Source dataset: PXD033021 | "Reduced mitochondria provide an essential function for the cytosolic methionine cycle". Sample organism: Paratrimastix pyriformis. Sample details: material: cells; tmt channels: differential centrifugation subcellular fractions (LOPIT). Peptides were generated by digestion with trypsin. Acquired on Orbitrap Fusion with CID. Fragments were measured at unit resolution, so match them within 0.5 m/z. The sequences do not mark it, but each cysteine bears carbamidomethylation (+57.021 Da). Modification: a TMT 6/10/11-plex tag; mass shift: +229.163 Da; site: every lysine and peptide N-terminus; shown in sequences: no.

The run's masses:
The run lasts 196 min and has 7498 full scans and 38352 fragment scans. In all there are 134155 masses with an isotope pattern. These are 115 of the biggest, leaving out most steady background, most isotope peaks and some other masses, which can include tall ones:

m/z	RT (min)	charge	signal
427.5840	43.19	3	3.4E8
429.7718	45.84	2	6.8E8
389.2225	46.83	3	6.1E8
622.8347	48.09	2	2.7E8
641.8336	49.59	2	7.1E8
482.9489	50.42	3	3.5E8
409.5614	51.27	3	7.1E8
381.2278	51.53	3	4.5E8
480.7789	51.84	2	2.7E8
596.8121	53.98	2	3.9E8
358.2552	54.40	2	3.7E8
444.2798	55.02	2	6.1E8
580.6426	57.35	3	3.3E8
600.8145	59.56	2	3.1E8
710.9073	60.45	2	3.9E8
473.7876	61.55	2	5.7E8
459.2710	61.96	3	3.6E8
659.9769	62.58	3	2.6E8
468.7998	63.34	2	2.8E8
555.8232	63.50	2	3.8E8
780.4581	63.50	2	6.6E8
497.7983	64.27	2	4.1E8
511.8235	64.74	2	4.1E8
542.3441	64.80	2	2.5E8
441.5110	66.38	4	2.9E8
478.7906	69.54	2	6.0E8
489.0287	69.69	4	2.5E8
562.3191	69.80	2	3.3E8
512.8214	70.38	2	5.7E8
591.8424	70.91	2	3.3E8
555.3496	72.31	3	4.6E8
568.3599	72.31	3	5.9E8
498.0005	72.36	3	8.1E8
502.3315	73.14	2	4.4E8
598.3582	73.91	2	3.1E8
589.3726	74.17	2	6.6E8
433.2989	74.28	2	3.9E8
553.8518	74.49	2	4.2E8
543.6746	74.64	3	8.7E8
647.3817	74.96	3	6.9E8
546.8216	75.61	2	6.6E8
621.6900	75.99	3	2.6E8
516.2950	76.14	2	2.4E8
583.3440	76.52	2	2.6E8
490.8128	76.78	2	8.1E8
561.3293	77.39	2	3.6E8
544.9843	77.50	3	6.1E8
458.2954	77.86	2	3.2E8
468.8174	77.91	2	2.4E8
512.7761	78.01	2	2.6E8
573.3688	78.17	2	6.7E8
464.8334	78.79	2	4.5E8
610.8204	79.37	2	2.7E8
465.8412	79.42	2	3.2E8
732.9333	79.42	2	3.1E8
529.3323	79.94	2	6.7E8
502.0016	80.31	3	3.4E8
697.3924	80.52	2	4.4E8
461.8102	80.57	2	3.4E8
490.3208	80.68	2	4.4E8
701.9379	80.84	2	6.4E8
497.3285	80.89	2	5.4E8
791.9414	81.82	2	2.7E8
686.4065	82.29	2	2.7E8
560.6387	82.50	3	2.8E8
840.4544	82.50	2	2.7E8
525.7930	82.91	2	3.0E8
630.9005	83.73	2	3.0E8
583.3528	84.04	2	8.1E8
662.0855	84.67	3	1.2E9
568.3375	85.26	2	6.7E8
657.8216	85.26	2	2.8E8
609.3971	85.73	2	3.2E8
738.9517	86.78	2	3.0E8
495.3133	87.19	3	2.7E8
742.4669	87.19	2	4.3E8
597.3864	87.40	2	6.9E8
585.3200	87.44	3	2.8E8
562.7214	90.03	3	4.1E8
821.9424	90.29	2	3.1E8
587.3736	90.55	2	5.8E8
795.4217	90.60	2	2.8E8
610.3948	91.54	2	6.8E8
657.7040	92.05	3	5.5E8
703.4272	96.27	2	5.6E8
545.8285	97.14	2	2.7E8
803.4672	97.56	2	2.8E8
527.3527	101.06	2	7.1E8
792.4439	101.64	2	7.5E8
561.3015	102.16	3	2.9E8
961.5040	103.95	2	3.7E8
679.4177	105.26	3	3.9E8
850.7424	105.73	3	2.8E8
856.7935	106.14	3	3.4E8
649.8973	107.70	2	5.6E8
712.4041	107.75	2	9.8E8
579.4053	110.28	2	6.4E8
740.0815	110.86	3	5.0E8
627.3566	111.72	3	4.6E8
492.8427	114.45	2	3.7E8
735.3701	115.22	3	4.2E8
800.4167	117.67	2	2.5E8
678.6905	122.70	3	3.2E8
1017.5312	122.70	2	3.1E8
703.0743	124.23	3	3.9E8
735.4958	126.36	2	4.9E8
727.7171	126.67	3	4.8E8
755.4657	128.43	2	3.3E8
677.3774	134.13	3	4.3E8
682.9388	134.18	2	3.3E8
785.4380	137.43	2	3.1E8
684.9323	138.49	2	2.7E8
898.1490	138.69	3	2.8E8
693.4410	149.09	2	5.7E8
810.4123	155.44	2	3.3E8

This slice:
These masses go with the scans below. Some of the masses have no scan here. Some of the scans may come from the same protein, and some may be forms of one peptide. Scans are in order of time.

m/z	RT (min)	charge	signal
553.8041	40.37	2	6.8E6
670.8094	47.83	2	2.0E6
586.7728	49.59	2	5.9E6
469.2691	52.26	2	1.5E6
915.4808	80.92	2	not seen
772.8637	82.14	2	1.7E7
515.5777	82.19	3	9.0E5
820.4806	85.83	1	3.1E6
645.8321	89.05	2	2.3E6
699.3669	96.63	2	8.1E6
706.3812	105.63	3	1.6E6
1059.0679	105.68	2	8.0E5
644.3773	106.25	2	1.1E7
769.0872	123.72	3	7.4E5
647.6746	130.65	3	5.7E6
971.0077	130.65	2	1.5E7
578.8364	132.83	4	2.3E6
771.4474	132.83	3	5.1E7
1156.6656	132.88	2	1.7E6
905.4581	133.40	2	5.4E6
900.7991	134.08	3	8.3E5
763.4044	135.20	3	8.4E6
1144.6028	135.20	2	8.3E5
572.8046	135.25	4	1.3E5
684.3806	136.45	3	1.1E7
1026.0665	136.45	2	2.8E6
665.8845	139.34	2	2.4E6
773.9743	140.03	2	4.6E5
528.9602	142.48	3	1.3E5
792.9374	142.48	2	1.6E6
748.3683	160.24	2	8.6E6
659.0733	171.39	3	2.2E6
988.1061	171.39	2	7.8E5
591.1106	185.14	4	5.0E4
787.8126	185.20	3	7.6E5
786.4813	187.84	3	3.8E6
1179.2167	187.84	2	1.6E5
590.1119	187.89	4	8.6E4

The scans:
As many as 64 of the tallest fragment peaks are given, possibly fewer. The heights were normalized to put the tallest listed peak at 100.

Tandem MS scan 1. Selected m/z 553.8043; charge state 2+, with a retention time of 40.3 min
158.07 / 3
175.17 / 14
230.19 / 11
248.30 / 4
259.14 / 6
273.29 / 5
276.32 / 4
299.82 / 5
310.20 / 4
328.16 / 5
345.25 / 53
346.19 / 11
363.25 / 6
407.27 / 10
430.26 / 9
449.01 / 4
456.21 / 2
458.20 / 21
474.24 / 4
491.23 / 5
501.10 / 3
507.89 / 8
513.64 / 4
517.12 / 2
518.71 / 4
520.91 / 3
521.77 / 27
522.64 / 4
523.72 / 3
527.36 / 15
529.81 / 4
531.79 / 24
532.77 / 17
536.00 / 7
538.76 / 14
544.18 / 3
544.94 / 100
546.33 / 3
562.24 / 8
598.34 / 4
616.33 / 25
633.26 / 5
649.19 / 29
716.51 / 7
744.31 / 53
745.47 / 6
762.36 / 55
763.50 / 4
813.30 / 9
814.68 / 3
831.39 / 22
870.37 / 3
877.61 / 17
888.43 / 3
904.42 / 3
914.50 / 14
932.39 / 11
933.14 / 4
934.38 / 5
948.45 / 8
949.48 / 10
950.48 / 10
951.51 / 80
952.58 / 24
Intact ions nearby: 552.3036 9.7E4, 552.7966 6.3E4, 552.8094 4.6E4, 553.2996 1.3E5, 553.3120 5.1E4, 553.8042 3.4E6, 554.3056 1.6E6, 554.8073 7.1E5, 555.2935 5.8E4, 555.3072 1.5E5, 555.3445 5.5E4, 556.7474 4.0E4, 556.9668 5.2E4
Marked peaks:
* 175.17 = y1 +R
* 363.25 = y3 +ST
* 491.23 = y4 +Q
* 562.24 = y5 +A
* 649.19 = y6 +S
* 762.36 = y7 +I
* 345.25 = b1 +D
* 458.20 = b2 +I
* 616.33 = b4 +SA
* 744.31 = b5 +Q
* 831.39 = b6 +S
* 932.39 = b7 +T
* 158.07 = y1-NH3
* 259.14 = y2-NH3
* 474.24 = y4-NH3
* 544.18 = y5-H2O
* 527.36 = b3-H2O
* 598.34 = b4-H2O
* 813.30 = b6-H2O
* 914.50 = b7-H2O
* 430.26 = a2
* 904.42 = a7
* 544.94 = p-H2O++
* 745.47 = b5 iso1
* 763.50 = y7 iso1
Leading candidate: DISAQSTR
Probability: 99%
Protein: E3 ubiquitin-protein ligase HERC2 (PAPYR_6903, A0ABQ8UH86)

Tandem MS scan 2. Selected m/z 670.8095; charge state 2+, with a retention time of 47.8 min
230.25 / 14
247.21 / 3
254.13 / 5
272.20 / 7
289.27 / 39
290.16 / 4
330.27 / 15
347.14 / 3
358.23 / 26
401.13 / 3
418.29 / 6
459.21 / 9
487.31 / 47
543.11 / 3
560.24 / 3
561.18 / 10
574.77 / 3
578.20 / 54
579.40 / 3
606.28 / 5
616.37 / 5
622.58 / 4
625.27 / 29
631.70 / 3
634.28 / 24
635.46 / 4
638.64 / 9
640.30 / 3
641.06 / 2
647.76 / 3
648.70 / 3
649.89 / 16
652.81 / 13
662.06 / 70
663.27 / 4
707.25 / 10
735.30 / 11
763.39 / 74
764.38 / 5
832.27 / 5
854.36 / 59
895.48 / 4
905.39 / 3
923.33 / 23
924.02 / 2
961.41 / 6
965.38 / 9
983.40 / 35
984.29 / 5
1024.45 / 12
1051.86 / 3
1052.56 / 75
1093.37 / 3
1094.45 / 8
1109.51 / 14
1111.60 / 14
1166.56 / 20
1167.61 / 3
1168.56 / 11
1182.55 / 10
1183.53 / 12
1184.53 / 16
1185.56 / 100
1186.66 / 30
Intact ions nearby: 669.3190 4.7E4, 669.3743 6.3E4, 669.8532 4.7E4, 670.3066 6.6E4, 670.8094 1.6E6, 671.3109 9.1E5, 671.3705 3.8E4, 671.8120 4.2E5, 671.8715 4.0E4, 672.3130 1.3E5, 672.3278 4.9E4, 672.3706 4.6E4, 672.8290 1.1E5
Marked peaks:
* 289.27 = y3 +GGR
* 418.29 = y4 +E
* 578.20 = y5 +C
* 707.25 = y6 +E
* 854.36 = y7 +F
* 983.40 = y8 +E
* 358.23 = b1 +Q
* 487.31 = b2 +E
* 634.28 = b3 +F
* 763.39 = b4 +E
* 923.33 = b5 +C
* 1052.56 = b6 +E
* 1109.51 = b7 +G
* 1166.56 = b8 +G
* 272.20 = y3-NH3
* 401.13 = y4-NH3
* 560.24 = y5-H2O
* 561.18 = y5-NH3
* 965.38 = y8-H2O
* 616.37 = b3-H2O
* 905.39 = b5-H2O
* 330.27 = a1
* 459.21 = a2
* 606.28 = a3
* 895.48 = a5
* 1024.45 = a6
* 662.06 = p-H2O++
* 579.40 = y5 iso1
* 635.46 = b3 iso1
* 764.38 = b4 iso1
* 984.29 = y8 iso1
* 1167.61 = b8 iso1
Leading candidate: QEFECEGGR
Probability: 99%
Protein: E3 ubiquitin-protein ligase HERC2 (PAPYR_6903, A0ABQ8UH86)

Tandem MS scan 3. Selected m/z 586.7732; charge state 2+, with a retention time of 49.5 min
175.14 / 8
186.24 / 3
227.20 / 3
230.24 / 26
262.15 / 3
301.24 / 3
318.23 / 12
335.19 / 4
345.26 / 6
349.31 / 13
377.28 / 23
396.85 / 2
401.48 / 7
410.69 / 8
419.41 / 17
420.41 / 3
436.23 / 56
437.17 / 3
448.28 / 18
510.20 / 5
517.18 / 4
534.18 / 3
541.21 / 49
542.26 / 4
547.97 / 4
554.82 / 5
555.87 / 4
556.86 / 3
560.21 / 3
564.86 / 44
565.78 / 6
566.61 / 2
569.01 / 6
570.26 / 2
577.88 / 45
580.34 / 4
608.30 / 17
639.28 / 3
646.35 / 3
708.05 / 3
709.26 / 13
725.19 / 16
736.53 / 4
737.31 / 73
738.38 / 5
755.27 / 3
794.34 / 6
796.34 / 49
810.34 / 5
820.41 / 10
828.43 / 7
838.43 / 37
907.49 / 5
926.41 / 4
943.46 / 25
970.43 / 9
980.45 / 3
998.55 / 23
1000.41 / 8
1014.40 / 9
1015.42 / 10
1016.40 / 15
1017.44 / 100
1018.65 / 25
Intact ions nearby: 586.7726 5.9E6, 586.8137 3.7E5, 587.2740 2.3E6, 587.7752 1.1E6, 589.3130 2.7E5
Marked peaks:
* 175.14 = y1 +R
* 335.19 = y2 +C
* 436.23 = y3 +T
* 725.19 = y5 +CE
* 796.34 = y6 +A
* 377.28 = b1 +F
* 448.28 = b2 +A
* 608.30 = b3 +C
* 737.31 = b4 +E
* 838.43 = b5 +T
* 998.55 = b6 +C
* 318.23 = y2-NH3
* 820.41 = b5-H2O
* 980.45 = b6-H2O
* 349.31 = a1
* 580.34 = a3
* 970.43 = a6
* 577.88 = p-H2O++
* 437.17 = y3 iso1
* 738.38 = b4 iso1
Leading candidate: FACETCR
Probability: 99%
Protein: E3 ubiquitin-protein ligase HERC2 (PAPYR_6903, A0ABQ8UH86)

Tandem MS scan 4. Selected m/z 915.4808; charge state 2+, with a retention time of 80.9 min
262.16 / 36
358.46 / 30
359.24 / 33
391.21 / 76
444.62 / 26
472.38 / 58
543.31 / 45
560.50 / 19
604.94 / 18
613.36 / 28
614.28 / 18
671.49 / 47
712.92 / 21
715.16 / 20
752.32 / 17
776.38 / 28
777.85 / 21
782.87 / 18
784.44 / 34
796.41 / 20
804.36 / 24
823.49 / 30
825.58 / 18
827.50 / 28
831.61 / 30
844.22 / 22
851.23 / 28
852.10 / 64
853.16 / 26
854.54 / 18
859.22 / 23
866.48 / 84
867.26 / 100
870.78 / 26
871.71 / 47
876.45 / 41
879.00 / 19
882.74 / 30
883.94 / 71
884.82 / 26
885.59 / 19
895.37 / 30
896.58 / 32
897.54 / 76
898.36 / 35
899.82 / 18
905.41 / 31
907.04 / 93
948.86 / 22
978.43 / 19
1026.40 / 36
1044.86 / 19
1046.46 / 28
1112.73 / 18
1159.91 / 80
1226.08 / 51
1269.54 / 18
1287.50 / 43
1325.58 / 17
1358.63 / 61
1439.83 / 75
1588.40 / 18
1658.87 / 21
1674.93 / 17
Marked peaks:
* 262.16 = y2 +SR
* 391.21 = y3 +E
* 804.36 = y7
* 1046.46 = y9 +NQ
* 1159.91 = y10 +L
* 1287.50 = y11 +Q
* 1358.63 = y12 +A
* 359.24 = b1 +E
* 472.38 = b2 +L
* 543.31 = b3 +A
* 671.49 = b4 +Q
* 784.44 = b5 +L
* 1026.40 = b7 +NQ
* 1439.83 = b11
* 1269.54 = y11-H2O
Leading candidate: ELAQLNQQAVDESR
Probability: 99%
Protein: E3 ubiquitin-protein ligase HERC2 (PAPYR_6903, A0ABQ8UH86)

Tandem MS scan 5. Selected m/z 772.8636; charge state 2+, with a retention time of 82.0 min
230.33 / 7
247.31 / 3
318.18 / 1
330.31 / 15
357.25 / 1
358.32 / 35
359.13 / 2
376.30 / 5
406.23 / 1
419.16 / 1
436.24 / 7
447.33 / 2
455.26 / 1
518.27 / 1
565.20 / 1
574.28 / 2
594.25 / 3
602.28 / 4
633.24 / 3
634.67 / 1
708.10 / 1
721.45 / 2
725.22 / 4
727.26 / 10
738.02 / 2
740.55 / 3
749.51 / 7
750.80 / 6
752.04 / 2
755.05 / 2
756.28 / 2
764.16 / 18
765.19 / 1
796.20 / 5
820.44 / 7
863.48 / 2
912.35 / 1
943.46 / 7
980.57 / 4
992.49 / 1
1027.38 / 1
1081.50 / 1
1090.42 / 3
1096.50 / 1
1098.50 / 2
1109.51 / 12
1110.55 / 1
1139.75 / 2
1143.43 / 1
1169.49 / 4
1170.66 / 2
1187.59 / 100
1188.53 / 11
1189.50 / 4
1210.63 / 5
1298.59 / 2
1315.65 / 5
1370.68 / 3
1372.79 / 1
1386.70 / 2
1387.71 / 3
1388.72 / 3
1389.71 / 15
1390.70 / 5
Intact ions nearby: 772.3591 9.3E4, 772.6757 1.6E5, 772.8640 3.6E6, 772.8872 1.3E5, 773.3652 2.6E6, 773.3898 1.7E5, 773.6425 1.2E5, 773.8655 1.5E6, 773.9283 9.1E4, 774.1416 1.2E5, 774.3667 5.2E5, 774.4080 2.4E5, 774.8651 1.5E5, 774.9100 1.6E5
Compared with scan 3, the neutral mass is about 372.18 Da heavier. Shared peaks include scan 3's y3 and y5. Shifted by that mass: scan 3's b1 to 749.51 (b4 here), b2 to 820.44 (b5 here), b3 to 980.57 (b6 here), b4 to 1109.51 (b7 here), b5 to 1210.63 (b8 here).
Marked peaks:
* 436.24 = y3 +TCR
* 725.22 = y5 +CE
* 943.46 = y7 +FA
* 1090.42 = y8 +F
* 1187.59 = y9 +P
* 594.25 = y9++
* 358.32 = b1 +Q
* 602.28 = b3 +PF
* 749.51 = b4 +F
* 820.44 = b5 +A
* 980.57 = b6 +C
* 1109.51 = b7 +E
* 1210.63 = b8 +T
* 1370.68 = b9 +C
* 1169.49 = y9-H2O
* 330.31 = a1
* 764.16 = p-H2O++
* 359.13 = b1 iso1
* 1110.55 = b7 iso1
* 1170.66 = y9-H2O iso1
* 1188.53 = y9 iso1
Leading candidate: QPFFACETCR
Probability: 99%
Protein: E3 ubiquitin-protein ligase HERC2 (PAPYR_6903, A0ABQ8UH86)

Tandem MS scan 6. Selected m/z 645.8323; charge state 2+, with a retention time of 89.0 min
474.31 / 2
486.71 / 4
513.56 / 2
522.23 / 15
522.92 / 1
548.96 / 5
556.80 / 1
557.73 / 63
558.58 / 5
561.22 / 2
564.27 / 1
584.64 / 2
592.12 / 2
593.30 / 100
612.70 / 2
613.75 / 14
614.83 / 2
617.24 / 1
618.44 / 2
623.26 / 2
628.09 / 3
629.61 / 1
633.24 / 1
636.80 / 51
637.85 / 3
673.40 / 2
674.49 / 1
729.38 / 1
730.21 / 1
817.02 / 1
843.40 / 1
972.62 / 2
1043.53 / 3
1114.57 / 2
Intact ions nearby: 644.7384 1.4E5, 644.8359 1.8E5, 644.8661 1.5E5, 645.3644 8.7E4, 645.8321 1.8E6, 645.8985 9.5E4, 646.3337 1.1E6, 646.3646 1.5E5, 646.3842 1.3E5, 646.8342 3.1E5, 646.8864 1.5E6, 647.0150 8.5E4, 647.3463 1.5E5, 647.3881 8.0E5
Marked peaks:
* 474.31 = b2 +LM
* 729.38 = b5 +SPA
* 972.62 = b7 +NE
* 1043.53 = b8 +A
* 1114.57 = b9 +A
* 636.80 = p-H2O++
Leading candidate: LMSPANEAAAS
Probability: 99%
Protein: E3 ubiquitin-protein ligase HERC2 (PAPYR_6903, A0ABQ8UH86)

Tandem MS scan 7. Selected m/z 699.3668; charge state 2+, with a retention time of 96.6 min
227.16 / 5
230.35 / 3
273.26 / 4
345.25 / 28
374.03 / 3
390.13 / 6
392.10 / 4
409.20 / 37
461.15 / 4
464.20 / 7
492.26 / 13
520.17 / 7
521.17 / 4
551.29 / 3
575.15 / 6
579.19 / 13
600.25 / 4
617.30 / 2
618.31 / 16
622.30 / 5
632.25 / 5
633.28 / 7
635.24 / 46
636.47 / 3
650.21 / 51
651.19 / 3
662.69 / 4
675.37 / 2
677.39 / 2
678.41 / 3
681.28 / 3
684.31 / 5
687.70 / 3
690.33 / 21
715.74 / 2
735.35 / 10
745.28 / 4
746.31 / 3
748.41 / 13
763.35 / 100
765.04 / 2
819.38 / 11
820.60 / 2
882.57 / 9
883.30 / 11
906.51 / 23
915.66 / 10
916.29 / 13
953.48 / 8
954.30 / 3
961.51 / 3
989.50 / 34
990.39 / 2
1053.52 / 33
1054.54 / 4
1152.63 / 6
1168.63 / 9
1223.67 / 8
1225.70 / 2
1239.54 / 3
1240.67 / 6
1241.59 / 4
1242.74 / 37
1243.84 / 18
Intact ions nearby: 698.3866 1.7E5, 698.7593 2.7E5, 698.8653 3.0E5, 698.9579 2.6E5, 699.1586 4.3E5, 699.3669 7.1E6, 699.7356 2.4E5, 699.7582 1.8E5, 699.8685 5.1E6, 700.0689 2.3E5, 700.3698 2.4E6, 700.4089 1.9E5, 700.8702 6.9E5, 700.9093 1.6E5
Marked peaks:
* 409.20 = y3 +YAR
* 635.24 = y5 +PE
* 748.41 = y6 +I
* 819.38 = y7 +A
* 906.51 = y8 +S
* 1053.52 = y9 +F
* 345.25 = b1 +D
* 492.26 = b2 +F
* 579.19 = b3 +S
* 650.21 = b4 +A
* 763.35 = b5 +I
* 989.50 = b7 +PE
* 1152.63 = b8 +Y
* 1223.67 = b9 +A
* 392.10 = y3-NH3
* 520.17 = y4-H2O
* 617.30 = y5-H2O
* 618.31 = y5-NH3
* 632.25 = b4-H2O
* 633.28 = b4-NH3
* 464.20 = a2
* 551.29 = a3
* 622.30 = a4
* 735.35 = a5
* 961.51 = a7
* 690.33 = p-H2O++
* 651.19 = b4 iso1
* 990.39 = b7 iso1
* 1054.54 = y9 iso1
Leading candidate: DFSAIPEYAR
Probability: 99%
Protein: E3 ubiquitin-protein ligase HERC2 (PAPYR_6903, A0ABQ8UH86)

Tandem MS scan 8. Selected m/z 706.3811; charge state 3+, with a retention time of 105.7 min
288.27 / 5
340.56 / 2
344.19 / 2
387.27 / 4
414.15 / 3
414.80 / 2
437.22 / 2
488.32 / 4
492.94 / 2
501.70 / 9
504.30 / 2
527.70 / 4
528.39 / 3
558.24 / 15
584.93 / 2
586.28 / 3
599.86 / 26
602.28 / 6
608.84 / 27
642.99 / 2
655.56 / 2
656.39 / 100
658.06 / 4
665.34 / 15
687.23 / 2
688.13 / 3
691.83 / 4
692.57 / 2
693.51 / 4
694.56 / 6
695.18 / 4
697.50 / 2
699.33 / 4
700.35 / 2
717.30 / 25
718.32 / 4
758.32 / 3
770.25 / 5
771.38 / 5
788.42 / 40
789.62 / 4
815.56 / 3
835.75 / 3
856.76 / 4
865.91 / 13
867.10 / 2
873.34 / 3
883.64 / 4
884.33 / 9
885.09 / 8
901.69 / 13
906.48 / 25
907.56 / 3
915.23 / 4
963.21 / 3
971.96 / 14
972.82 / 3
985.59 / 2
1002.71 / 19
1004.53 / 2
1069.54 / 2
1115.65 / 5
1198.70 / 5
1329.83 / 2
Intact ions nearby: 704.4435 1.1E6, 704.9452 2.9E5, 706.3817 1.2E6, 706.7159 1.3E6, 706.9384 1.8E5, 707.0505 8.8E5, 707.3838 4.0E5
Marked peaks:
* 288.27 = y2 +IR
* 387.27 = y3 +V
* 488.32 = y4 +T
* 602.28 = y5 +N
* 717.30 = y6 +D
* 788.42 = y7 +A
* 901.69 = y8 +I
* 586.28 = b4
* 873.34 = b7 +TAD
* 608.84 = b10++ +EIT
* 1329.83 = b11 +I
* 665.34 = b11++
* 815.56 = b14++ +ADN
* 865.91 = b15++ +T
* 971.96 = b17++ +VI
* 699.33 = y6-H2O
* 1198.70 = b10-H2O
* 599.86 = b10-H2O++
* 656.39 = b11-H2O++
* 906.48 = b16-H2O++
* 501.70 = y9++ or b8++
* 558.24 = b9++ or y10++
* 1002.71 = y9 or b8
* 718.32 = y6 iso1
Leading candidate: TSPATADEITIADNTVIR
Probability: 99%
Protein: E3 ubiquitin-protein ligase HERC2 (PAPYR_6903, A0ABQ8UH86)

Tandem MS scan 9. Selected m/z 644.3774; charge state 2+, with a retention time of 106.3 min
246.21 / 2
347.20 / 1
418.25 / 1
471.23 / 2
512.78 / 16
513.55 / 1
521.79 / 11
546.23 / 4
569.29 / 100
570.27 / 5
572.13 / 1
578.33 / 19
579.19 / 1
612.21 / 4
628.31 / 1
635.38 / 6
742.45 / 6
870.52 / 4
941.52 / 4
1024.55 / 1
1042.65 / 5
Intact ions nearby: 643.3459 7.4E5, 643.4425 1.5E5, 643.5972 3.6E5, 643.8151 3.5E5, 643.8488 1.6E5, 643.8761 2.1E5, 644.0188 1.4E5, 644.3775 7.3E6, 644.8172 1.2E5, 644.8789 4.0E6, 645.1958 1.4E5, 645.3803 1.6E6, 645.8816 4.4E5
Marked peaks:
* 246.21 = y2 +LN
* 347.20 = y3 +T
* 418.25 = y4 +A
* 546.23 = y5 +Q
* 471.23 = b3 +ALG
* 742.45 = b6 +TAV
* 870.52 = b7 +Q
* 941.52 = b8 +A
* 1042.65 = b9 +T
* 628.31 = y6-NH3
* 1024.55 = b9-H2O
* 635.38 = p-H2O++
Leading candidate: ALGTAVQATLN
Probability: 90%
Protein: E3 ubiquitin-protein ligase HERC2 (PAPYR_6903, A0ABQ8UH86)

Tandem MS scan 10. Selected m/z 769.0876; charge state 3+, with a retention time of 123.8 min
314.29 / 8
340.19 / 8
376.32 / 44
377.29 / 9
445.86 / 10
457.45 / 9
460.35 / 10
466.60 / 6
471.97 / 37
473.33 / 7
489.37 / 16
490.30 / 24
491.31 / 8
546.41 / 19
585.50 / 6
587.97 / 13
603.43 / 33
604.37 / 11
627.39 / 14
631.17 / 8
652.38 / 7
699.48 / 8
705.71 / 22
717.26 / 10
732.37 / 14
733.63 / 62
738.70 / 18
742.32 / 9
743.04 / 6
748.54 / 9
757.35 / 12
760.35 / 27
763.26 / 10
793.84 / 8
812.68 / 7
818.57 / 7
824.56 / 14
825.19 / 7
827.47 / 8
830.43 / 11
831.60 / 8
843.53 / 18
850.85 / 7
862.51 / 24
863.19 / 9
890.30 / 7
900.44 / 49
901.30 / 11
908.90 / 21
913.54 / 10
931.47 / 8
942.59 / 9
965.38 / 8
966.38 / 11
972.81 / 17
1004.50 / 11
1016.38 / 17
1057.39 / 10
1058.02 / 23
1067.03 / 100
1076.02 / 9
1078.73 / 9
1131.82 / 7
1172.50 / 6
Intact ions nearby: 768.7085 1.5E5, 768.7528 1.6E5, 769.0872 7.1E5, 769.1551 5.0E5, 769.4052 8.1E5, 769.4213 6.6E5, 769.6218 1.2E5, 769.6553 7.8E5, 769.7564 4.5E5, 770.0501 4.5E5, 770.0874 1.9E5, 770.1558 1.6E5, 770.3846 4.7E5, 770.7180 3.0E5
Marked peaks:
* 376.32 = y1 +K
* 490.30 = y2 +N
* 627.39 = y3 +H
* 314.29 = y3++
* 742.32 = y4 +D
* 1004.50 = y6 +DF
* 587.97 = y8++ +GL
* 631.17 = y9++ +S
* 738.70 = y11++ +TL
* 966.38 = y15++
* 717.26 = b5
* 830.43 = b6 +L
* 931.47 = b7 +T
* 1131.82 = b9 +LS
* 908.90 = b15++
* 965.38 = b16++ +N
* 473.33 = y2-NH3
* 699.48 = b5-H2O
* 913.54 = b7-H2O
* 763.26 = p-H2O+++
* 377.29 = y1 iso1
* 491.31 = y2 iso1
Leading candidate: SGTELLTLSGLDFDHNK
Probability: 99%
Protein: E3 ubiquitin-protein ligase HERC2 (PAPYR_6903, A0ABQ8UH86)

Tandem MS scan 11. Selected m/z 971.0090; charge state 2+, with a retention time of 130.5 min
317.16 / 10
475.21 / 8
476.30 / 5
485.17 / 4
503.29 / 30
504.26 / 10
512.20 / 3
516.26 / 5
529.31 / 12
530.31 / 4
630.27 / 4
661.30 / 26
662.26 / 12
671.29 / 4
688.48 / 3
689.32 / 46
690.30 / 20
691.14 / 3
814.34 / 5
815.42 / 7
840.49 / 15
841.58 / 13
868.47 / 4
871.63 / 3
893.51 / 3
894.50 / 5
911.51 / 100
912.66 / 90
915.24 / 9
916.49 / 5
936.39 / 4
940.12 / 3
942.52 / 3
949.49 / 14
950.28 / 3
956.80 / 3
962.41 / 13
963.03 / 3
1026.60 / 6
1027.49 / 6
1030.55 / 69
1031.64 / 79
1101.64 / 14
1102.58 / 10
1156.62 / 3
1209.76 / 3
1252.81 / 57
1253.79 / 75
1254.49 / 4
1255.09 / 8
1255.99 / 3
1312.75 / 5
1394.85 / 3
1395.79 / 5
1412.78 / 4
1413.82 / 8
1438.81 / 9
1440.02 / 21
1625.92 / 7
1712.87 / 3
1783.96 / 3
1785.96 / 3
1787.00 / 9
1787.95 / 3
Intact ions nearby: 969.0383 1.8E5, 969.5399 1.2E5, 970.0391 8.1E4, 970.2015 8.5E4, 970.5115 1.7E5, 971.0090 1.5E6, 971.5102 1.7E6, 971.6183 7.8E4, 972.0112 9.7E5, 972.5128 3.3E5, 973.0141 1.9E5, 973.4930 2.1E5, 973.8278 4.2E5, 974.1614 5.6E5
Marked peaks:
* 529.31 = y5
* 630.27 = y6 +T
* 840.49 = y8 +PL
* 911.51 = y9 +A
* 1026.60 = y10 +D
* 1252.81 = y12 +PE
* 1438.81 = y13 +W
* 317.16 = b1 +S
* 503.29 = b2 +W
* 689.32 = b3 +W
* 1030.55 = b6 +PED
* 1101.64 = b7 +A
* 1412.78 = b10 +PLT
* 512.20 = y5-NH3
* 893.51 = y9-H2O
* 894.50 = y9-NH3
* 485.17 = b2-H2O
* 671.29 = b3-H2O
* 475.21 = a2
* 661.30 = a3
* 504.26 = b2 iso1
* 530.31 = y5 iso1
* 690.30 = b3 iso1
* 1102.58 = b7 iso1
Leading candidate: SWWPEDAPLTPVTGR
Probability: 99%
Protein: E3 ubiquitin-protein ligase HERC2 (PAPYR_6903, A0ABQ8UH86)

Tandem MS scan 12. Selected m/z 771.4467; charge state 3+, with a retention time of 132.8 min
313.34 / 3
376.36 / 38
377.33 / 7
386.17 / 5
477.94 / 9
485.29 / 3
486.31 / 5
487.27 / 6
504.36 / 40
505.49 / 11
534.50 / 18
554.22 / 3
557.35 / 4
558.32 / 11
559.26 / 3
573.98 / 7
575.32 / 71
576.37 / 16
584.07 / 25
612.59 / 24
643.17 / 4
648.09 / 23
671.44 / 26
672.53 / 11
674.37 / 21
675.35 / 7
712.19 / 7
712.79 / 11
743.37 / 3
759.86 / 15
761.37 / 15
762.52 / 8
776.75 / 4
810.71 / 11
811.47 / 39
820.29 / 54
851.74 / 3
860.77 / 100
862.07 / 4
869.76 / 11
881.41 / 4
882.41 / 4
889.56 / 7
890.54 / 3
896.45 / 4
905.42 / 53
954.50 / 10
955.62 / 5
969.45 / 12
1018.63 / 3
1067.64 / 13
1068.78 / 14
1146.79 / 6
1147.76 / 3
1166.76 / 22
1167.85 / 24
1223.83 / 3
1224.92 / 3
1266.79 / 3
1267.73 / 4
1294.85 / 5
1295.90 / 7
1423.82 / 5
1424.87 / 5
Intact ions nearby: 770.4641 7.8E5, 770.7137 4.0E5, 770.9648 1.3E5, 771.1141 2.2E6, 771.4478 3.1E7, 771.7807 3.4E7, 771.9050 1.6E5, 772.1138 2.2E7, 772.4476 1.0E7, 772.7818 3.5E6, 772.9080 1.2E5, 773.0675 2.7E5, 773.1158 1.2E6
Marked peaks:
* 376.36 = y1 +K
* 504.36 = y2 +Q
* 575.32 = y3 +A
* 674.37 = y4 +V
* 761.37 = y5 +S
* 889.56 = y6 +Q
* 1018.63 = y7 +E
* 1146.79 = y9 +GA
* 573.98 = y9++
* 558.32 = b3 +LSQ
* 671.44 = b4 +I
* 954.50 = b7 +PDA
* 477.94 = b7++
* 1067.64 = b8 +L
* 534.50 = b8++
* 1166.76 = b9 +V
* 584.07 = b9++
* 1223.83 = b10 +G
* 612.59 = b10++
* 1294.85 = b11 +A
* 648.09 = b11++
* 1423.82 = b12 +E
* 712.79 = b12++
* 820.29 = b14++ +QS
* 869.76 = b15++ +V
* 905.42 = b16++ +A
* 969.45 = b17++ +Q
* 486.31 = y2-H2O
* 487.27 = y2-NH3
* 557.35 = y3-H2O
* 860.77 = b15-H2O++
* 377.33 = y1 iso1
* 505.49 = y2 iso1
* 559.26 = b3 iso1
* 576.37 = y3 iso1
* 672.53 = b4 iso1
* 675.35 = y4 iso1
* 762.52 = y5 iso1
* 890.54 = y6 iso1
* 955.62 = b7 iso1
* 1147.76 = y9 iso1
Leading candidate: LSQIPDALVGAEQSVAQK
Probability: 99%
Protein: E3 ubiquitin-protein ligase HERC2 (PAPYR_6903, A0ABQ8UH86)

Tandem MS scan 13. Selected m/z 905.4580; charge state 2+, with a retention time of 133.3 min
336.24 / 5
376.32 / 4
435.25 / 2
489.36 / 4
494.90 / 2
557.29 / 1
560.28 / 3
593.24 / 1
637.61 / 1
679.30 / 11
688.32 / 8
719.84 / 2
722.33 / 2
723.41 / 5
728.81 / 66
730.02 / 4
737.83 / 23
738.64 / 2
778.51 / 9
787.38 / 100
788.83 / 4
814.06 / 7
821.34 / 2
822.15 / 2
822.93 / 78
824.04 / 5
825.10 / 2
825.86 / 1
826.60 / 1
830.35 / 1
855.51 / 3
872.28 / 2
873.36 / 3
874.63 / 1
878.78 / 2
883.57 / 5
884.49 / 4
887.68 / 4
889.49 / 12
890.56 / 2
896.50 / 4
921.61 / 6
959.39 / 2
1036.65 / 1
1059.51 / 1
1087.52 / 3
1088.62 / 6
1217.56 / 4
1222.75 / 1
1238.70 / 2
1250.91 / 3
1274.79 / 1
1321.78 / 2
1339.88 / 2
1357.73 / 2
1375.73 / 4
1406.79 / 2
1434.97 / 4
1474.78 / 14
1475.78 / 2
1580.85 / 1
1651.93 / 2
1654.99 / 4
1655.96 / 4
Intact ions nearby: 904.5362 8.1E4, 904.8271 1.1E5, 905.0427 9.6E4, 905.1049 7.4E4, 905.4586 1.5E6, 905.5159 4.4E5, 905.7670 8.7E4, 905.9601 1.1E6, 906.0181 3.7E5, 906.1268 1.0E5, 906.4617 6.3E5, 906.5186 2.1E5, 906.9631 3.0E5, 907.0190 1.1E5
Marked peaks:
* 336.24 = y3 +VAF
* 435.25 = y4 +V
* 1088.62 = b8
* 1217.56 = b9 +E
* 1375.73 = b11 +GT
* 1474.78 = b12 +V
* 855.51 = b6-NH3
* 896.50 = p-H2O++
* 1475.78 = b12 iso1
Leading candidate: VLDNNSSEEGTVVAF
Probability: 90%
Protein: E3 ubiquitin-protein ligase HERC2 (PAPYR_6903, A0ABQ8UH86)

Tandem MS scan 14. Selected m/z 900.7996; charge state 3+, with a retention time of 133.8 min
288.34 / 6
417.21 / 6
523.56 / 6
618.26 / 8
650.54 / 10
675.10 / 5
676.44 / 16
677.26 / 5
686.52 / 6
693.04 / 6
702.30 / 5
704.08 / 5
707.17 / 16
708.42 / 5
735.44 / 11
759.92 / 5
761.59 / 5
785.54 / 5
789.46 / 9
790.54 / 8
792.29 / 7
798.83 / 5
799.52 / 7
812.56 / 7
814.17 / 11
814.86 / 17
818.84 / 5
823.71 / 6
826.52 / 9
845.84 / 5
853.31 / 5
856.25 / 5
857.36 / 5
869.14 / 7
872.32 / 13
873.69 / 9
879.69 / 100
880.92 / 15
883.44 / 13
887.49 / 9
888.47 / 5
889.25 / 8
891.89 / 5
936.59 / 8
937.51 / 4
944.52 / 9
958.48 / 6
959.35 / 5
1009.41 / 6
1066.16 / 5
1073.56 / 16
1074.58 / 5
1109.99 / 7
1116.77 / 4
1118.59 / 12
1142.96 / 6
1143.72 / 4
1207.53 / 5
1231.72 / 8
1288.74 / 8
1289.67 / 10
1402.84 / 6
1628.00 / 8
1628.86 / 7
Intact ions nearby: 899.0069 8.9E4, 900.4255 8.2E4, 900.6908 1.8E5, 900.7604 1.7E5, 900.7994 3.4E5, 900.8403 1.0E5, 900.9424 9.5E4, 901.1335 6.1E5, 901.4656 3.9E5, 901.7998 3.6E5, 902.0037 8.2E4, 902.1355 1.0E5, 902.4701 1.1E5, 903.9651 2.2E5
Marked peaks:
* 288.34 = y2 +IR
* 417.21 = y3 +E
* 702.30 = y5 +WV
* 887.49 = y7 +GQ
* 958.48 = y8 +A
* 1118.59 = y9 +C
* 1231.72 = y10 +L
* 1288.74 = y11 +G
* 1628.00 = y14 +PEL
* 814.86 = y14++
* 883.44 = y15++ +H
* 676.44 = b4
* 789.46 = b5 +I
* 936.59 = b6 +M(ox)
* 1073.56 = b7 +H
* 650.54 = b9++ +PE
* 707.17 = b10++ +L
* 735.44 = b11++ +G
* 872.32 = b13++ +LC
* 812.56 = y6-H2O
* 677.26 = b4 iso1
* 888.47 = y7 iso1
* 937.51 = b6 iso1
* 1074.58 = b7 iso1
* 1628.86 = y14 iso1
Leading candidate: AFVEIM(ox)HPELGLCAGQWVEIR
Probability: 99%
Protein: E3 ubiquitin-protein ligase HERC2 (PAPYR_6903, A0ABQ8UH86)

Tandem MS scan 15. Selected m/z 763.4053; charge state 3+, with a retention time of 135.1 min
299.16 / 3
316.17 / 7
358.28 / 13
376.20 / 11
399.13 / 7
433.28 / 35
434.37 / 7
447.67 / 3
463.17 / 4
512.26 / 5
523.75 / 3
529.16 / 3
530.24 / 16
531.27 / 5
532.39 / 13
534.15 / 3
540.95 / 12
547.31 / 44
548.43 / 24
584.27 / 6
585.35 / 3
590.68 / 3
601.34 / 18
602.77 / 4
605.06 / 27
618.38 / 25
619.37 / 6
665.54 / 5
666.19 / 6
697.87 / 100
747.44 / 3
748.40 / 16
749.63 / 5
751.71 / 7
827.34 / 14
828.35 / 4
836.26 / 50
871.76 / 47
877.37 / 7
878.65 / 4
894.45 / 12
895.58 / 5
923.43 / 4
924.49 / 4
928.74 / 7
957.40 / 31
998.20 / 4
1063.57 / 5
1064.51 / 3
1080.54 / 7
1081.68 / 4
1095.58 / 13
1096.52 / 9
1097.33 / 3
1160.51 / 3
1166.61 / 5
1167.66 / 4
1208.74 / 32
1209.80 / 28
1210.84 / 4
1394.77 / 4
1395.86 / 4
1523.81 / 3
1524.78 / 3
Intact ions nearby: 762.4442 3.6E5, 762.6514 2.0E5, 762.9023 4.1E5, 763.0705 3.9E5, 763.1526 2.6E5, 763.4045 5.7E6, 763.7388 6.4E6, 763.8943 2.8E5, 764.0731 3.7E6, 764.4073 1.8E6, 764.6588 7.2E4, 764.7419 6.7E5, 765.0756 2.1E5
Marked peaks:
* 376.20 = y1 +K
* 433.28 = y2 +G
* 547.31 = y3 +N
* 618.38 = y4 +A
* 894.45 = y6 +EF
* 1080.54 = y7 +W
* 540.95 = y7++
* 584.27 = b3 +QPE
* 923.43 = b6 +LPE
* 1095.58 = b8 +GD
* 1208.74 = b9 +I
* 605.06 = b9++
* 1394.77 = b10 +W
* 697.87 = b10++
* 1523.81 = b11 +E
* 836.26 = b12++ +F
* 871.76 = b13++ +A
* 957.40 = b15++ +NG
* 530.24 = y3-NH3
* 601.34 = y4-NH3
* 747.44 = y5-H2O
* 1063.57 = y7-NH3
* 358.28 = b1 or y1-H2O
* 827.34 = b12-H2O++ or b12-NH3++
* 434.37 = y2 iso1
* 531.27 = y3-NH3 iso1
* 585.35 = b3 iso1
* 619.37 = y4 iso1
* 895.58 = y6 iso1
* 1064.51 = y7-NH3 iso1
* 1081.68 = y7 iso1
* 1096.52 = b8 iso1
* 1209.80 = b9 iso1
* 1395.86 = b10 iso1
* 1524.78 = b11 iso1
Leading candidate: QPELPEGDIWEFANGK
Probability: 99%
Protein: E3 ubiquitin-protein ligase HERC2 (PAPYR_6903, A0ABQ8UH86)

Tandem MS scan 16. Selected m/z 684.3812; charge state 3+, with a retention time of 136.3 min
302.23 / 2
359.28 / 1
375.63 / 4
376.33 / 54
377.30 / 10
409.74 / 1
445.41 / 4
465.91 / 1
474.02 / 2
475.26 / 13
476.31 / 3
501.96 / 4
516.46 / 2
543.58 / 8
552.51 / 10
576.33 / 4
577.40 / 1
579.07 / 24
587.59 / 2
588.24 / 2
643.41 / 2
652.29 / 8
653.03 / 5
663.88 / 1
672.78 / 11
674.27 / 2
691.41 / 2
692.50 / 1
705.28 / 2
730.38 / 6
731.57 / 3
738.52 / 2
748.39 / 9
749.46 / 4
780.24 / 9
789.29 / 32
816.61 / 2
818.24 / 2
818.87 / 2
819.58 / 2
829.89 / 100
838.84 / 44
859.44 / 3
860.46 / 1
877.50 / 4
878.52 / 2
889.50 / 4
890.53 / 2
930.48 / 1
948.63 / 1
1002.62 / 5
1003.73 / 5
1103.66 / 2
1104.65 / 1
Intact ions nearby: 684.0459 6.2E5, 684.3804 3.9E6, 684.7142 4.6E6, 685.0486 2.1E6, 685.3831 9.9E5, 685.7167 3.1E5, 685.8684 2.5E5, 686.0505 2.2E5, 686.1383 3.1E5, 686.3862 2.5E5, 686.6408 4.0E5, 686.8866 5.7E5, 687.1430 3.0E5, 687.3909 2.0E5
Marked peaks:
* 376.33 = y1 +K
* 576.33 = y3 +TV
* 691.41 = y4 +D
* 748.39 = y5 +G
* 877.50 = y6 +E
* 889.50 = b6
* 1002.62 = b7 +L
* 501.96 = b7++
* 1103.66 = b8 +T
* 552.51 = b8++
* 652.29 = b10++ +AE
* 789.29 = b13++ +GDT
* 838.84 = b14++ +V
* 859.44 = y6-H2O
* 579.07 = b9-H2O++
* 780.24 = b13-H2O++
* 829.89 = b14-H2O++ or b14-NH3++
* 377.30 = y1 iso1
* 577.40 = y3 iso1
* 692.50 = y4 iso1
* 749.46 = y5 iso1
* 860.46 = y6-H2O iso1
* 878.52 = y6 iso1
* 890.53 = b6 iso1
* 1104.65 = b8 iso1
Leading candidate: TGWMLALTAEGDTVK
Probability: 99%
Protein: E3 ubiquitin-protein ligase HERC2 (PAPYR_6903, A0ABQ8UH86)

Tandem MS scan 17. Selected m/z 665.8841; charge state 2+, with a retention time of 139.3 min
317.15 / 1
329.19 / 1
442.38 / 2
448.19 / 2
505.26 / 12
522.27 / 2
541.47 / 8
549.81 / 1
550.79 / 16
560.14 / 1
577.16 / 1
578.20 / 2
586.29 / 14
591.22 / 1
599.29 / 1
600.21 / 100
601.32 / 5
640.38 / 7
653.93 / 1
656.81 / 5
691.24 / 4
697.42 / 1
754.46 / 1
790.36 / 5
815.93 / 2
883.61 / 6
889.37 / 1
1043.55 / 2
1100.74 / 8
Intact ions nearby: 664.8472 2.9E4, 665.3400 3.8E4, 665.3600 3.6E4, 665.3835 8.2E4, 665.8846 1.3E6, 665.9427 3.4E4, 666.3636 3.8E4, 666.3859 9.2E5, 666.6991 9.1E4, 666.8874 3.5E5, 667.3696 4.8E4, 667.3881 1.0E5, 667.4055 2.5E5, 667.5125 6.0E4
Marked peaks:
* 448.19 = y4
* 691.24 = y7 +GGE
* 790.36 = y8 +V
* 329.19 = b1 +V
* 541.47 = b3 +LV
* 640.38 = b4 +V
* 697.42 = b5 +G
* 754.46 = b6 +G
* 883.61 = b7 +E
* 1043.55 = b8 +C
* 1100.74 = b9 +G
* 656.81 = p-H2O++
Leading candidate: VLVVGGECGVL
Probability: 99%
Protein: E3 ubiquitin-protein ligase HERC2 (PAPYR_6903, A0ABQ8UH86)

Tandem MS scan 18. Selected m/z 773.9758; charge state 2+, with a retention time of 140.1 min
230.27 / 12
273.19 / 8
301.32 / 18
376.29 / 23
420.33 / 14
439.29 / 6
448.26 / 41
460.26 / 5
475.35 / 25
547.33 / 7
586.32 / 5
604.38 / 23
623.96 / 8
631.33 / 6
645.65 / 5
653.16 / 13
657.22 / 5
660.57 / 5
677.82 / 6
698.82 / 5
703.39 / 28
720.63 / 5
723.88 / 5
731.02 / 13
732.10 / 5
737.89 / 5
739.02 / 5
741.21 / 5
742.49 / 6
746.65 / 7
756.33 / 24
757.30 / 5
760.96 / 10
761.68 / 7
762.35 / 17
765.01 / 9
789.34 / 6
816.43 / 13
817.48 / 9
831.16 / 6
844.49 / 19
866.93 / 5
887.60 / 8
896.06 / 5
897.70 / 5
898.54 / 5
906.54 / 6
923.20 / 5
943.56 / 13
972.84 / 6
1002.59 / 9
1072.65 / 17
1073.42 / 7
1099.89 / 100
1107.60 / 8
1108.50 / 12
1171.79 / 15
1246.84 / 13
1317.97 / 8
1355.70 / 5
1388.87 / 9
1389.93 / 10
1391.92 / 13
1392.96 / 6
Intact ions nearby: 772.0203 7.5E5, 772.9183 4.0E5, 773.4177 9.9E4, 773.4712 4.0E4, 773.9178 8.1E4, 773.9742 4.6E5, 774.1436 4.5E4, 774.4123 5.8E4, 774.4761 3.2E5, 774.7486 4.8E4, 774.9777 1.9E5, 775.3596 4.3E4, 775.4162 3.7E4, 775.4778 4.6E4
Marked peaks:
* 376.29 = y1 +K
* 475.35 = y2 +V
* 604.38 = y3 +E
* 703.39 = y4 +V
* 1002.59 = y6 +WL
* 1099.89 = y7 +P
* 1246.84 = y8 +F
* 623.96 = y8++
* 301.32 = b1 +A
* 448.26 = b2 +F
* 844.49 = b5 +PWL
* 943.56 = b6 +V
* 1072.65 = b7 +E
* 1171.79 = b8 +V
* 586.32 = y3-H2O
* 273.19 = a1
* 420.33 = a2
* 816.43 = y5 or a5
* 765.01 = p-H2O++
Leading candidate: AFPWLVEVK
Probability: 99%
Protein: E3 ubiquitin-protein ligase HERC2 (PAPYR_6903, A0ABQ8UH86)

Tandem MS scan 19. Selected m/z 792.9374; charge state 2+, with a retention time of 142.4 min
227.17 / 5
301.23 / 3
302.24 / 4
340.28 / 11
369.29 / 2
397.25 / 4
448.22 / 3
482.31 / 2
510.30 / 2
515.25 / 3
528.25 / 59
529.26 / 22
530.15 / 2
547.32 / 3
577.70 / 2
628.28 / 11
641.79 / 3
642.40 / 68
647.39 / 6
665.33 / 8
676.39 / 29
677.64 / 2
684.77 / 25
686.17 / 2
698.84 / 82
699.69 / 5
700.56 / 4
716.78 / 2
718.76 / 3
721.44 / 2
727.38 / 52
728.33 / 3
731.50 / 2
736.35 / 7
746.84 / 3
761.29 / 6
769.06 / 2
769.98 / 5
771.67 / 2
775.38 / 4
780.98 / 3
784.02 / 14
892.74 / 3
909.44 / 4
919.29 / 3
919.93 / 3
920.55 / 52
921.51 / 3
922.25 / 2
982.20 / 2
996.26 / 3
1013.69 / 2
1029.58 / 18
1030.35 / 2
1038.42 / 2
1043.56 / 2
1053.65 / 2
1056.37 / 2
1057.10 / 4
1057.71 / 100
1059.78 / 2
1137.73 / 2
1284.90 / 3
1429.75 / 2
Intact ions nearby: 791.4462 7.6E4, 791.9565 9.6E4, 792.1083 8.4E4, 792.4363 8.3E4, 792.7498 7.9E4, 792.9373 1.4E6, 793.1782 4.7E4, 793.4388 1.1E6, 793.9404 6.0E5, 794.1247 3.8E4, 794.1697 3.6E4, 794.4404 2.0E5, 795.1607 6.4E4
Marked peaks:
* 302.24 = y3 +LGL
* 528.25 = y5 +PE
* 665.33 = y6 +H
* 909.44 = y8 +IM
* 301.23 = b1 +A
* 448.22 = b2 +F
* 547.32 = b3 +V
* 676.39 = b4 +E
* 920.55 = b6 +IM
* 1057.71 = b7 +H
* 642.40 = b9++ +PE
* 698.84 = b10++ +L
* 727.38 = b11++ +G
* 510.30 = y5-H2O
* 647.39 = y6-H2O
* 1029.58 = a7
* 784.02 = p-H2O++
* 921.51 = b6 iso1
Leading candidate: AFVEIMHPELGL
Probability: 99%
Protein: E3 ubiquitin-protein ligase HERC2 (PAPYR_6903, A0ABQ8UH86)

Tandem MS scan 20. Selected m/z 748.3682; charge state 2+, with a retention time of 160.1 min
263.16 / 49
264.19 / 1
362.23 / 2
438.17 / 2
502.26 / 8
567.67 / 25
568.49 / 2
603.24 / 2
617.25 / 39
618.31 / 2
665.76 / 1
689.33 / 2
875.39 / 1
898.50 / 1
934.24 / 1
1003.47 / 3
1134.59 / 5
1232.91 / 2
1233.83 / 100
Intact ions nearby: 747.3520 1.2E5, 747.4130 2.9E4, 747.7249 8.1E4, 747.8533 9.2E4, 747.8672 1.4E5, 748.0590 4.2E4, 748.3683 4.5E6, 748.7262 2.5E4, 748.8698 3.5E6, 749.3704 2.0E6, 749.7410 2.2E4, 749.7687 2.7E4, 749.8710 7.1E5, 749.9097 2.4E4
Marked peaks:
* 263.16 = y2 +PF
* 362.23 = y3 +V
* 689.33 = b4
* 875.39 = b5 +W
* 1003.47 = b6 +Q
* 502.26 = b6++
* 1134.59 = b7 +M
Leading candidate: AEMQWQMVPF
Probability: 99%
Protein: E3 ubiquitin-protein ligase HERC2 (PAPYR_6903, A0ABQ8UH86)

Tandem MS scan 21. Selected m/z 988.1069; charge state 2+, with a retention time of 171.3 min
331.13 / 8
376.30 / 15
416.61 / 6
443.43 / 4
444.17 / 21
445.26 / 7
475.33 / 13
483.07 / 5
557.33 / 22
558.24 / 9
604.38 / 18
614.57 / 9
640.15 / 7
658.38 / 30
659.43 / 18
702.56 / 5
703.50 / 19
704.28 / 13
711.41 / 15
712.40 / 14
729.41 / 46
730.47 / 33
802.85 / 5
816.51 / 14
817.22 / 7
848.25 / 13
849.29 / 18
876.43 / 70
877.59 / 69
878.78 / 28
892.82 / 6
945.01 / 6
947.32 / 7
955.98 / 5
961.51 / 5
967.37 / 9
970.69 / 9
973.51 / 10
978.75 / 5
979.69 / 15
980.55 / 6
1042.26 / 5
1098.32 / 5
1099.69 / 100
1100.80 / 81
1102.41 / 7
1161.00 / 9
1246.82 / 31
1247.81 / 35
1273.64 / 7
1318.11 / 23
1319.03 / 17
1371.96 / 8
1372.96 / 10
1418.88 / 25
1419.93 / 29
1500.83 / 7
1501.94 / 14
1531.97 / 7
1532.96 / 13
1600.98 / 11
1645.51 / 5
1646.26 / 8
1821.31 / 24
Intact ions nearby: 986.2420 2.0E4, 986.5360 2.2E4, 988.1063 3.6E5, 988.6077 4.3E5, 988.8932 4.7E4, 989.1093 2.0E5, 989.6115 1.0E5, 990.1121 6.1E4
Compared with scan 18, the neutral mass is about 428.26 Da heavier. The peaks in common include that scan's y1, y2, y3, y4, y7 and y8. Moved by the same mass: scan 18's b1 to 729.41 (b5 here), b2 to 876.43 (b6 here), b6 to 1371.96 (b10 here), b7 to 1500.83 (b11 here).
Marked peaks:
* 376.30 = y1 +K
* 475.33 = y2 +V
* 604.38 = y3 +E
* 703.50 = y4 +V
* 816.51 = y5 +L
* 1099.69 = y7 +PW
* 1246.82 = y8 +F
* 1418.88 = y10 +TA
* 1531.97 = y11 +L
* 331.13 = b1 +T
* 444.17 = b2 +L
* 557.33 = b3 +L
* 658.38 = b4 +T
* 729.41 = b5 +A
* 876.43 = b6 +F
* 973.51 = b7 +P
* 1371.96 = b10 +WLV
* 1500.83 = b11 +E
* 711.41 = b5-H2O
* 445.26 = b2 iso1
* 558.24 = b3 iso1
* 1100.80 = y7 iso1
Leading candidate: TLLTAFPWLVEVK
Probability: 99%
Protein: E3 ubiquitin-protein ligase HERC2 (PAPYR_6903, A0ABQ8UH86)

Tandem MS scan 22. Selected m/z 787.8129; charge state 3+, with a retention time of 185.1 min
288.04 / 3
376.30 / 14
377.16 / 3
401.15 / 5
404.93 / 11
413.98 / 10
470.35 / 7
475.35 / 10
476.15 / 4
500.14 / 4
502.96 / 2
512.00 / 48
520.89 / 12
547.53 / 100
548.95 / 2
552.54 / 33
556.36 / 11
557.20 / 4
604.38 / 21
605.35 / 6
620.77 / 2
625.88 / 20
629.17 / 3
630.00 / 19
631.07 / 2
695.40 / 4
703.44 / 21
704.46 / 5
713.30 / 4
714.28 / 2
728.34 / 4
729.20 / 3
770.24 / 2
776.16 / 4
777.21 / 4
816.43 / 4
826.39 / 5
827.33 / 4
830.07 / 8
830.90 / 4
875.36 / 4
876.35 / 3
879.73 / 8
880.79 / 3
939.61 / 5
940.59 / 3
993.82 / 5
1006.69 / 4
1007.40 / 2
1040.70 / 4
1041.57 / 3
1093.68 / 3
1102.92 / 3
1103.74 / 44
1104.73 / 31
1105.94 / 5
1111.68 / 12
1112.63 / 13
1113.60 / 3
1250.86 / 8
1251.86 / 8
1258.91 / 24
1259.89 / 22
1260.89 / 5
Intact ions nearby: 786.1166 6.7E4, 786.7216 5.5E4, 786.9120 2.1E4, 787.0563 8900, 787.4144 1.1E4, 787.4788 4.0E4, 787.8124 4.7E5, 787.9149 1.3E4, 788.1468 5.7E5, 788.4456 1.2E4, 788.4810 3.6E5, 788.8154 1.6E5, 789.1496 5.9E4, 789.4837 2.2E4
Compared with scan 21, the neutral mass is about 386.22 Da heavier. Shared peaks include scan 21's y1, y2, y3 and y4.
Marked peaks:
* 376.30 = y1 +K
* 475.35 = y2 +V
* 604.38 = y3 +E
* 703.44 = y4 +V
* 1006.69 = y6 +W(kyn)L
* 1103.74 = y7 +P
* 552.54 = y7++
* 1250.86 = y8 +F
* 625.88 = y8++
* 413.98 = b6++
* 939.61 = b7 +L
* 1040.70 = b8 +T
* 520.89 = b8++
* 1111.68 = b9 +A
* 556.36 = b9++
* 1258.91 = b10 +F
* 630.00 = b10++
* 830.07 = b13++ +PW(kyn)L
* 879.73 = b14++ +V
* 695.40 = b5-H2O
* 512.00 = b8-H2O++
* 1093.68 = b9-H2O
* 547.53 = b9-H2O++
* 377.16 = y1 iso1
* 605.35 = y3 iso1
* 704.46 = y4 iso1
* 940.59 = b7 iso1
* 1041.57 = b8 iso1
* 1104.73 = y7 iso1
* 1251.86 = y8 iso1
* 1259.89 = b10 iso1
Leading candidate: ALPTTLLTAFPW(kyn)LVEVK
Probability: 90%
Protein: E3 ubiquitin-protein ligase HERC2 (PAPYR_6903, A0ABQ8UH86)

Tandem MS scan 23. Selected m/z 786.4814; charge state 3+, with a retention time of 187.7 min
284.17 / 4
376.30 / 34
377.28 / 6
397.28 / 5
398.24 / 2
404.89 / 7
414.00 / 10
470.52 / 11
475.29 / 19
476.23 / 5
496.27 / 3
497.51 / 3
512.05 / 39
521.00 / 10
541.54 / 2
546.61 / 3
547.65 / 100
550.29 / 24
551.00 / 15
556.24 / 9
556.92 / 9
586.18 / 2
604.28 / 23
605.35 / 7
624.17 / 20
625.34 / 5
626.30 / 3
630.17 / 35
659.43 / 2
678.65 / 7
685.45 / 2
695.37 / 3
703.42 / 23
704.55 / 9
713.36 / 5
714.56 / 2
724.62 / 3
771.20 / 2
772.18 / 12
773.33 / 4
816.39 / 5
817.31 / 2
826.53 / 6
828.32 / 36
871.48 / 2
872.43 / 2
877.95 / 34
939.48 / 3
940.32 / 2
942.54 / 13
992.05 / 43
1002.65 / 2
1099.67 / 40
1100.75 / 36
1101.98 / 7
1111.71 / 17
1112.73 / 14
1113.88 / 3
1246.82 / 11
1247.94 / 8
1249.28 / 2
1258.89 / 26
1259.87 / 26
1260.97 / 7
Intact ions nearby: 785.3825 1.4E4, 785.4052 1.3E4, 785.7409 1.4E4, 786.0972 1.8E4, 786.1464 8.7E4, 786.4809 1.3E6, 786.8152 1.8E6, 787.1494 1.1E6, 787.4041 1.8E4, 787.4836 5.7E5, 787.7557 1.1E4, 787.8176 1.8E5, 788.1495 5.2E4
Against scan 22, this peptide measures about 3.99 Da lighter. Shared peaks include scan 22's b9, b9++, b10, b10++, y1, y2, y3 and y4. Moved by the same mass, divided by the ion's charge: scan 22's b13++ to 828.32, b14++ to 877.95, y6 to 1002.65, y7 to 1099.67, y7++ to 550.29.
Marked peaks:
* 376.30 = y1 +K
* 475.29 = y2 +V
* 604.28 = y3 +E
* 703.42 = y4 +V
* 816.39 = y5 +L
* 1002.65 = y6 +W
* 1099.67 = y7 +P
* 550.29 = y7++
* 1246.82 = y8 +F
* 624.17 = y8++
* 659.43 = y9++ +A
* 713.36 = b5
* 826.53 = b6 +L
* 939.48 = b7 +L
* 470.52 = b7++
* 521.00 = b8++ +T
* 1111.71 = b9 +A
* 556.24 = b9++
* 1258.89 = b10 +F
* 630.17 = b10++
* 678.65 = b11++ +P
* 828.32 = b13++ +WL
* 877.95 = b14++ +V
* 942.54 = b15++ +E
* 992.05 = b16++ +V
* 695.37 = b5-H2O
* 512.05 = b8-H2O++
* 547.65 = b9-H2O++
* 414.00 = b6++ or b2
* 377.28 = y1 iso1
* 476.23 = y2 iso1
* 605.35 = y3 iso1
* 704.55 = y4 iso1
* 817.31 = y5 iso1
* 940.32 = b7 iso1
* 1112.73 = b9 iso1
* 1247.94 = y8 iso1
* 1259.87 = b10 iso1
Leading candidate: ALPTTLLTAFPWLVEVK
Probability: 99%
Protein: E3 ubiquitin-protein ligase HERC2 (PAPYR_6903, A0ABQ8UH86)

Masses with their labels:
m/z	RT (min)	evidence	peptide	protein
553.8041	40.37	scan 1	DISAQSTR	E3 ubiquitin-protein ligase HERC2 (A0ABQ8UH86)
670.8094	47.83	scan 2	QEFECEGGR	E3 ubiquitin-protein ligase HERC2 (A0ABQ8UH86)
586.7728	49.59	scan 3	FACETCR	E3 ubiquitin-protein ligase HERC2 (A0ABQ8UH86)
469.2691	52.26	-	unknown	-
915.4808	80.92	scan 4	ELAQLNQQAVDESR	E3 ubiquitin-protein ligase HERC2 (A0ABQ8UH86)
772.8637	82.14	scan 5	QPFFACETCR	E3 ubiquitin-protein ligase HERC2 (A0ABQ8UH86)
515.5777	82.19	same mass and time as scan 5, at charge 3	QPFFACETCR	E3 ubiquitin-protein ligase HERC2 (A0ABQ8UH86)
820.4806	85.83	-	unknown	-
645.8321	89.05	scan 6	LMSPANEAAAS	E3 ubiquitin-protein ligase HERC2 (A0ABQ8UH86)
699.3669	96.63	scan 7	DFSAIPEYAR	E3 ubiquitin-protein ligase HERC2 (A0ABQ8UH86)
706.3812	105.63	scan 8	TSPATADEITIADNTVIR	E3 ubiquitin-protein ligase HERC2 (A0ABQ8UH86)
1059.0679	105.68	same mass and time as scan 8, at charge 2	TSPATADEITIADNTVIR	E3 ubiquitin-protein ligase HERC2 (A0ABQ8UH86)
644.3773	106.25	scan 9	ALGTAVQATLN	E3 ubiquitin-protein ligase HERC2 (A0ABQ8UH86)
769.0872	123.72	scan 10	SGTELLTLSGLDFDHNK	E3 ubiquitin-protein ligase HERC2 (A0ABQ8UH86)
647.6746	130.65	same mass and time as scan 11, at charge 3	SWWPEDAPLTPVTGR	E3 ubiquitin-protein ligase HERC2 (A0ABQ8UH86)
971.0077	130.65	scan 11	SWWPEDAPLTPVTGR	E3 ubiquitin-protein ligase HERC2 (A0ABQ8UH86)
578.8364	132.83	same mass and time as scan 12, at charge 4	LSQIPDALVGAEQSVAQK	E3 ubiquitin-protein ligase HERC2 (A0ABQ8UH86)
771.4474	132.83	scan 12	LSQIPDALVGAEQSVAQK	E3 ubiquitin-protein ligase HERC2 (A0ABQ8UH86)
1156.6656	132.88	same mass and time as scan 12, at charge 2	LSQIPDALVGAEQSVAQK	E3 ubiquitin-protein ligase HERC2 (A0ABQ8UH86)
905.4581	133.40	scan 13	VLDNNSSEEGTVVAF	E3 ubiquitin-protein ligase HERC2 (A0ABQ8UH86)
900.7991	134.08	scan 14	AFVEIM(ox)HPELGLCAGQWVEIR	E3 ubiquitin-protein ligase HERC2 (A0ABQ8UH86)
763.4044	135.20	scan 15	QPELPEGDIWEFANGK	E3 ubiquitin-protein ligase HERC2 (A0ABQ8UH86)
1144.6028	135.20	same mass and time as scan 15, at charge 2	QPELPEGDIWEFANGK	E3 ubiquitin-protein ligase HERC2 (A0ABQ8UH86)
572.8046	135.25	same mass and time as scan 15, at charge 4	QPELPEGDIWEFANGK	E3 ubiquitin-protein ligase HERC2 (A0ABQ8UH86)
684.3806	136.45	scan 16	TGWMLALTAEGDTVK	E3 ubiquitin-protein ligase HERC2 (A0ABQ8UH86)
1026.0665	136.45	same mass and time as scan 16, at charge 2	TGWMLALTAEGDTVK	E3 ubiquitin-protein ligase HERC2 (A0ABQ8UH86)
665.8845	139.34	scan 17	VLVVGGECGVL	E3 ubiquitin-protein ligase HERC2 (A0ABQ8UH86)
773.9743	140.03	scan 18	AFPWLVEVK	E3 ubiquitin-protein ligase HERC2 (A0ABQ8UH86)
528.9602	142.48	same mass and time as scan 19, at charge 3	AFVEIMHPELGL	E3 ubiquitin-protein ligase HERC2 (A0ABQ8UH86)
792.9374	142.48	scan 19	AFVEIMHPELGL	E3 ubiquitin-protein ligase HERC2 (A0ABQ8UH86)
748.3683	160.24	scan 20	AEMQWQMVPF	E3 ubiquitin-protein ligase HERC2 (A0ABQ8UH86)
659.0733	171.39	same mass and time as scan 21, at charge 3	TLLTAFPWLVEVK	E3 ubiquitin-protein ligase HERC2 (A0ABQ8UH86)
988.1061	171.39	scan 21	TLLTAFPWLVEVK	E3 ubiquitin-protein ligase HERC2 (A0ABQ8UH86)
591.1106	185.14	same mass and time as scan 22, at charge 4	ALPTTLLTAFPW(kyn)LVEVK	E3 ubiquitin-protein ligase HERC2 (A0ABQ8UH86)
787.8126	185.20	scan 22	ALPTTLLTAFPW(kyn)LVEVK	E3 ubiquitin-protein ligase HERC2 (A0ABQ8UH86)
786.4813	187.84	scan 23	ALPTTLLTAFPWLVEVK	E3 ubiquitin-protein ligase HERC2 (A0ABQ8UH86)
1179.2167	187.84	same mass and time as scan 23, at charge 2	ALPTTLLTAFPWLVEVK	E3 ubiquitin-protein ligase HERC2 (A0ABQ8UH86)
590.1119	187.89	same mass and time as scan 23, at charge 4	ALPTTLLTAFPWLVEVK	E3 ubiquitin-protein ligase HERC2 (A0ABQ8UH86)

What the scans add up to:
- Scans 1, 2, 3, 4, 5, 6, 7, 8, 9, 10, 11, 12, 13, 14, 15, 16, 17, 18, 19, 20, 21, 22 and 23: 22 peptides of E3 ubiquitin-protein ligase HERC2 (PAPYR_6903, A0ABQ8UH86). These scans cover residues 1485-1494, 1571-1589, 1622-1638, 1693-1707, 1763-1776, 2054-2070, 2120-2135, 2144-2153, 2258-2268, 2279-2293, 2367-2384, 2437-2446, 2495-2509, 2549-2557, 2746-2766, 2771-2781 and 2800-2817 of its 4214 residues.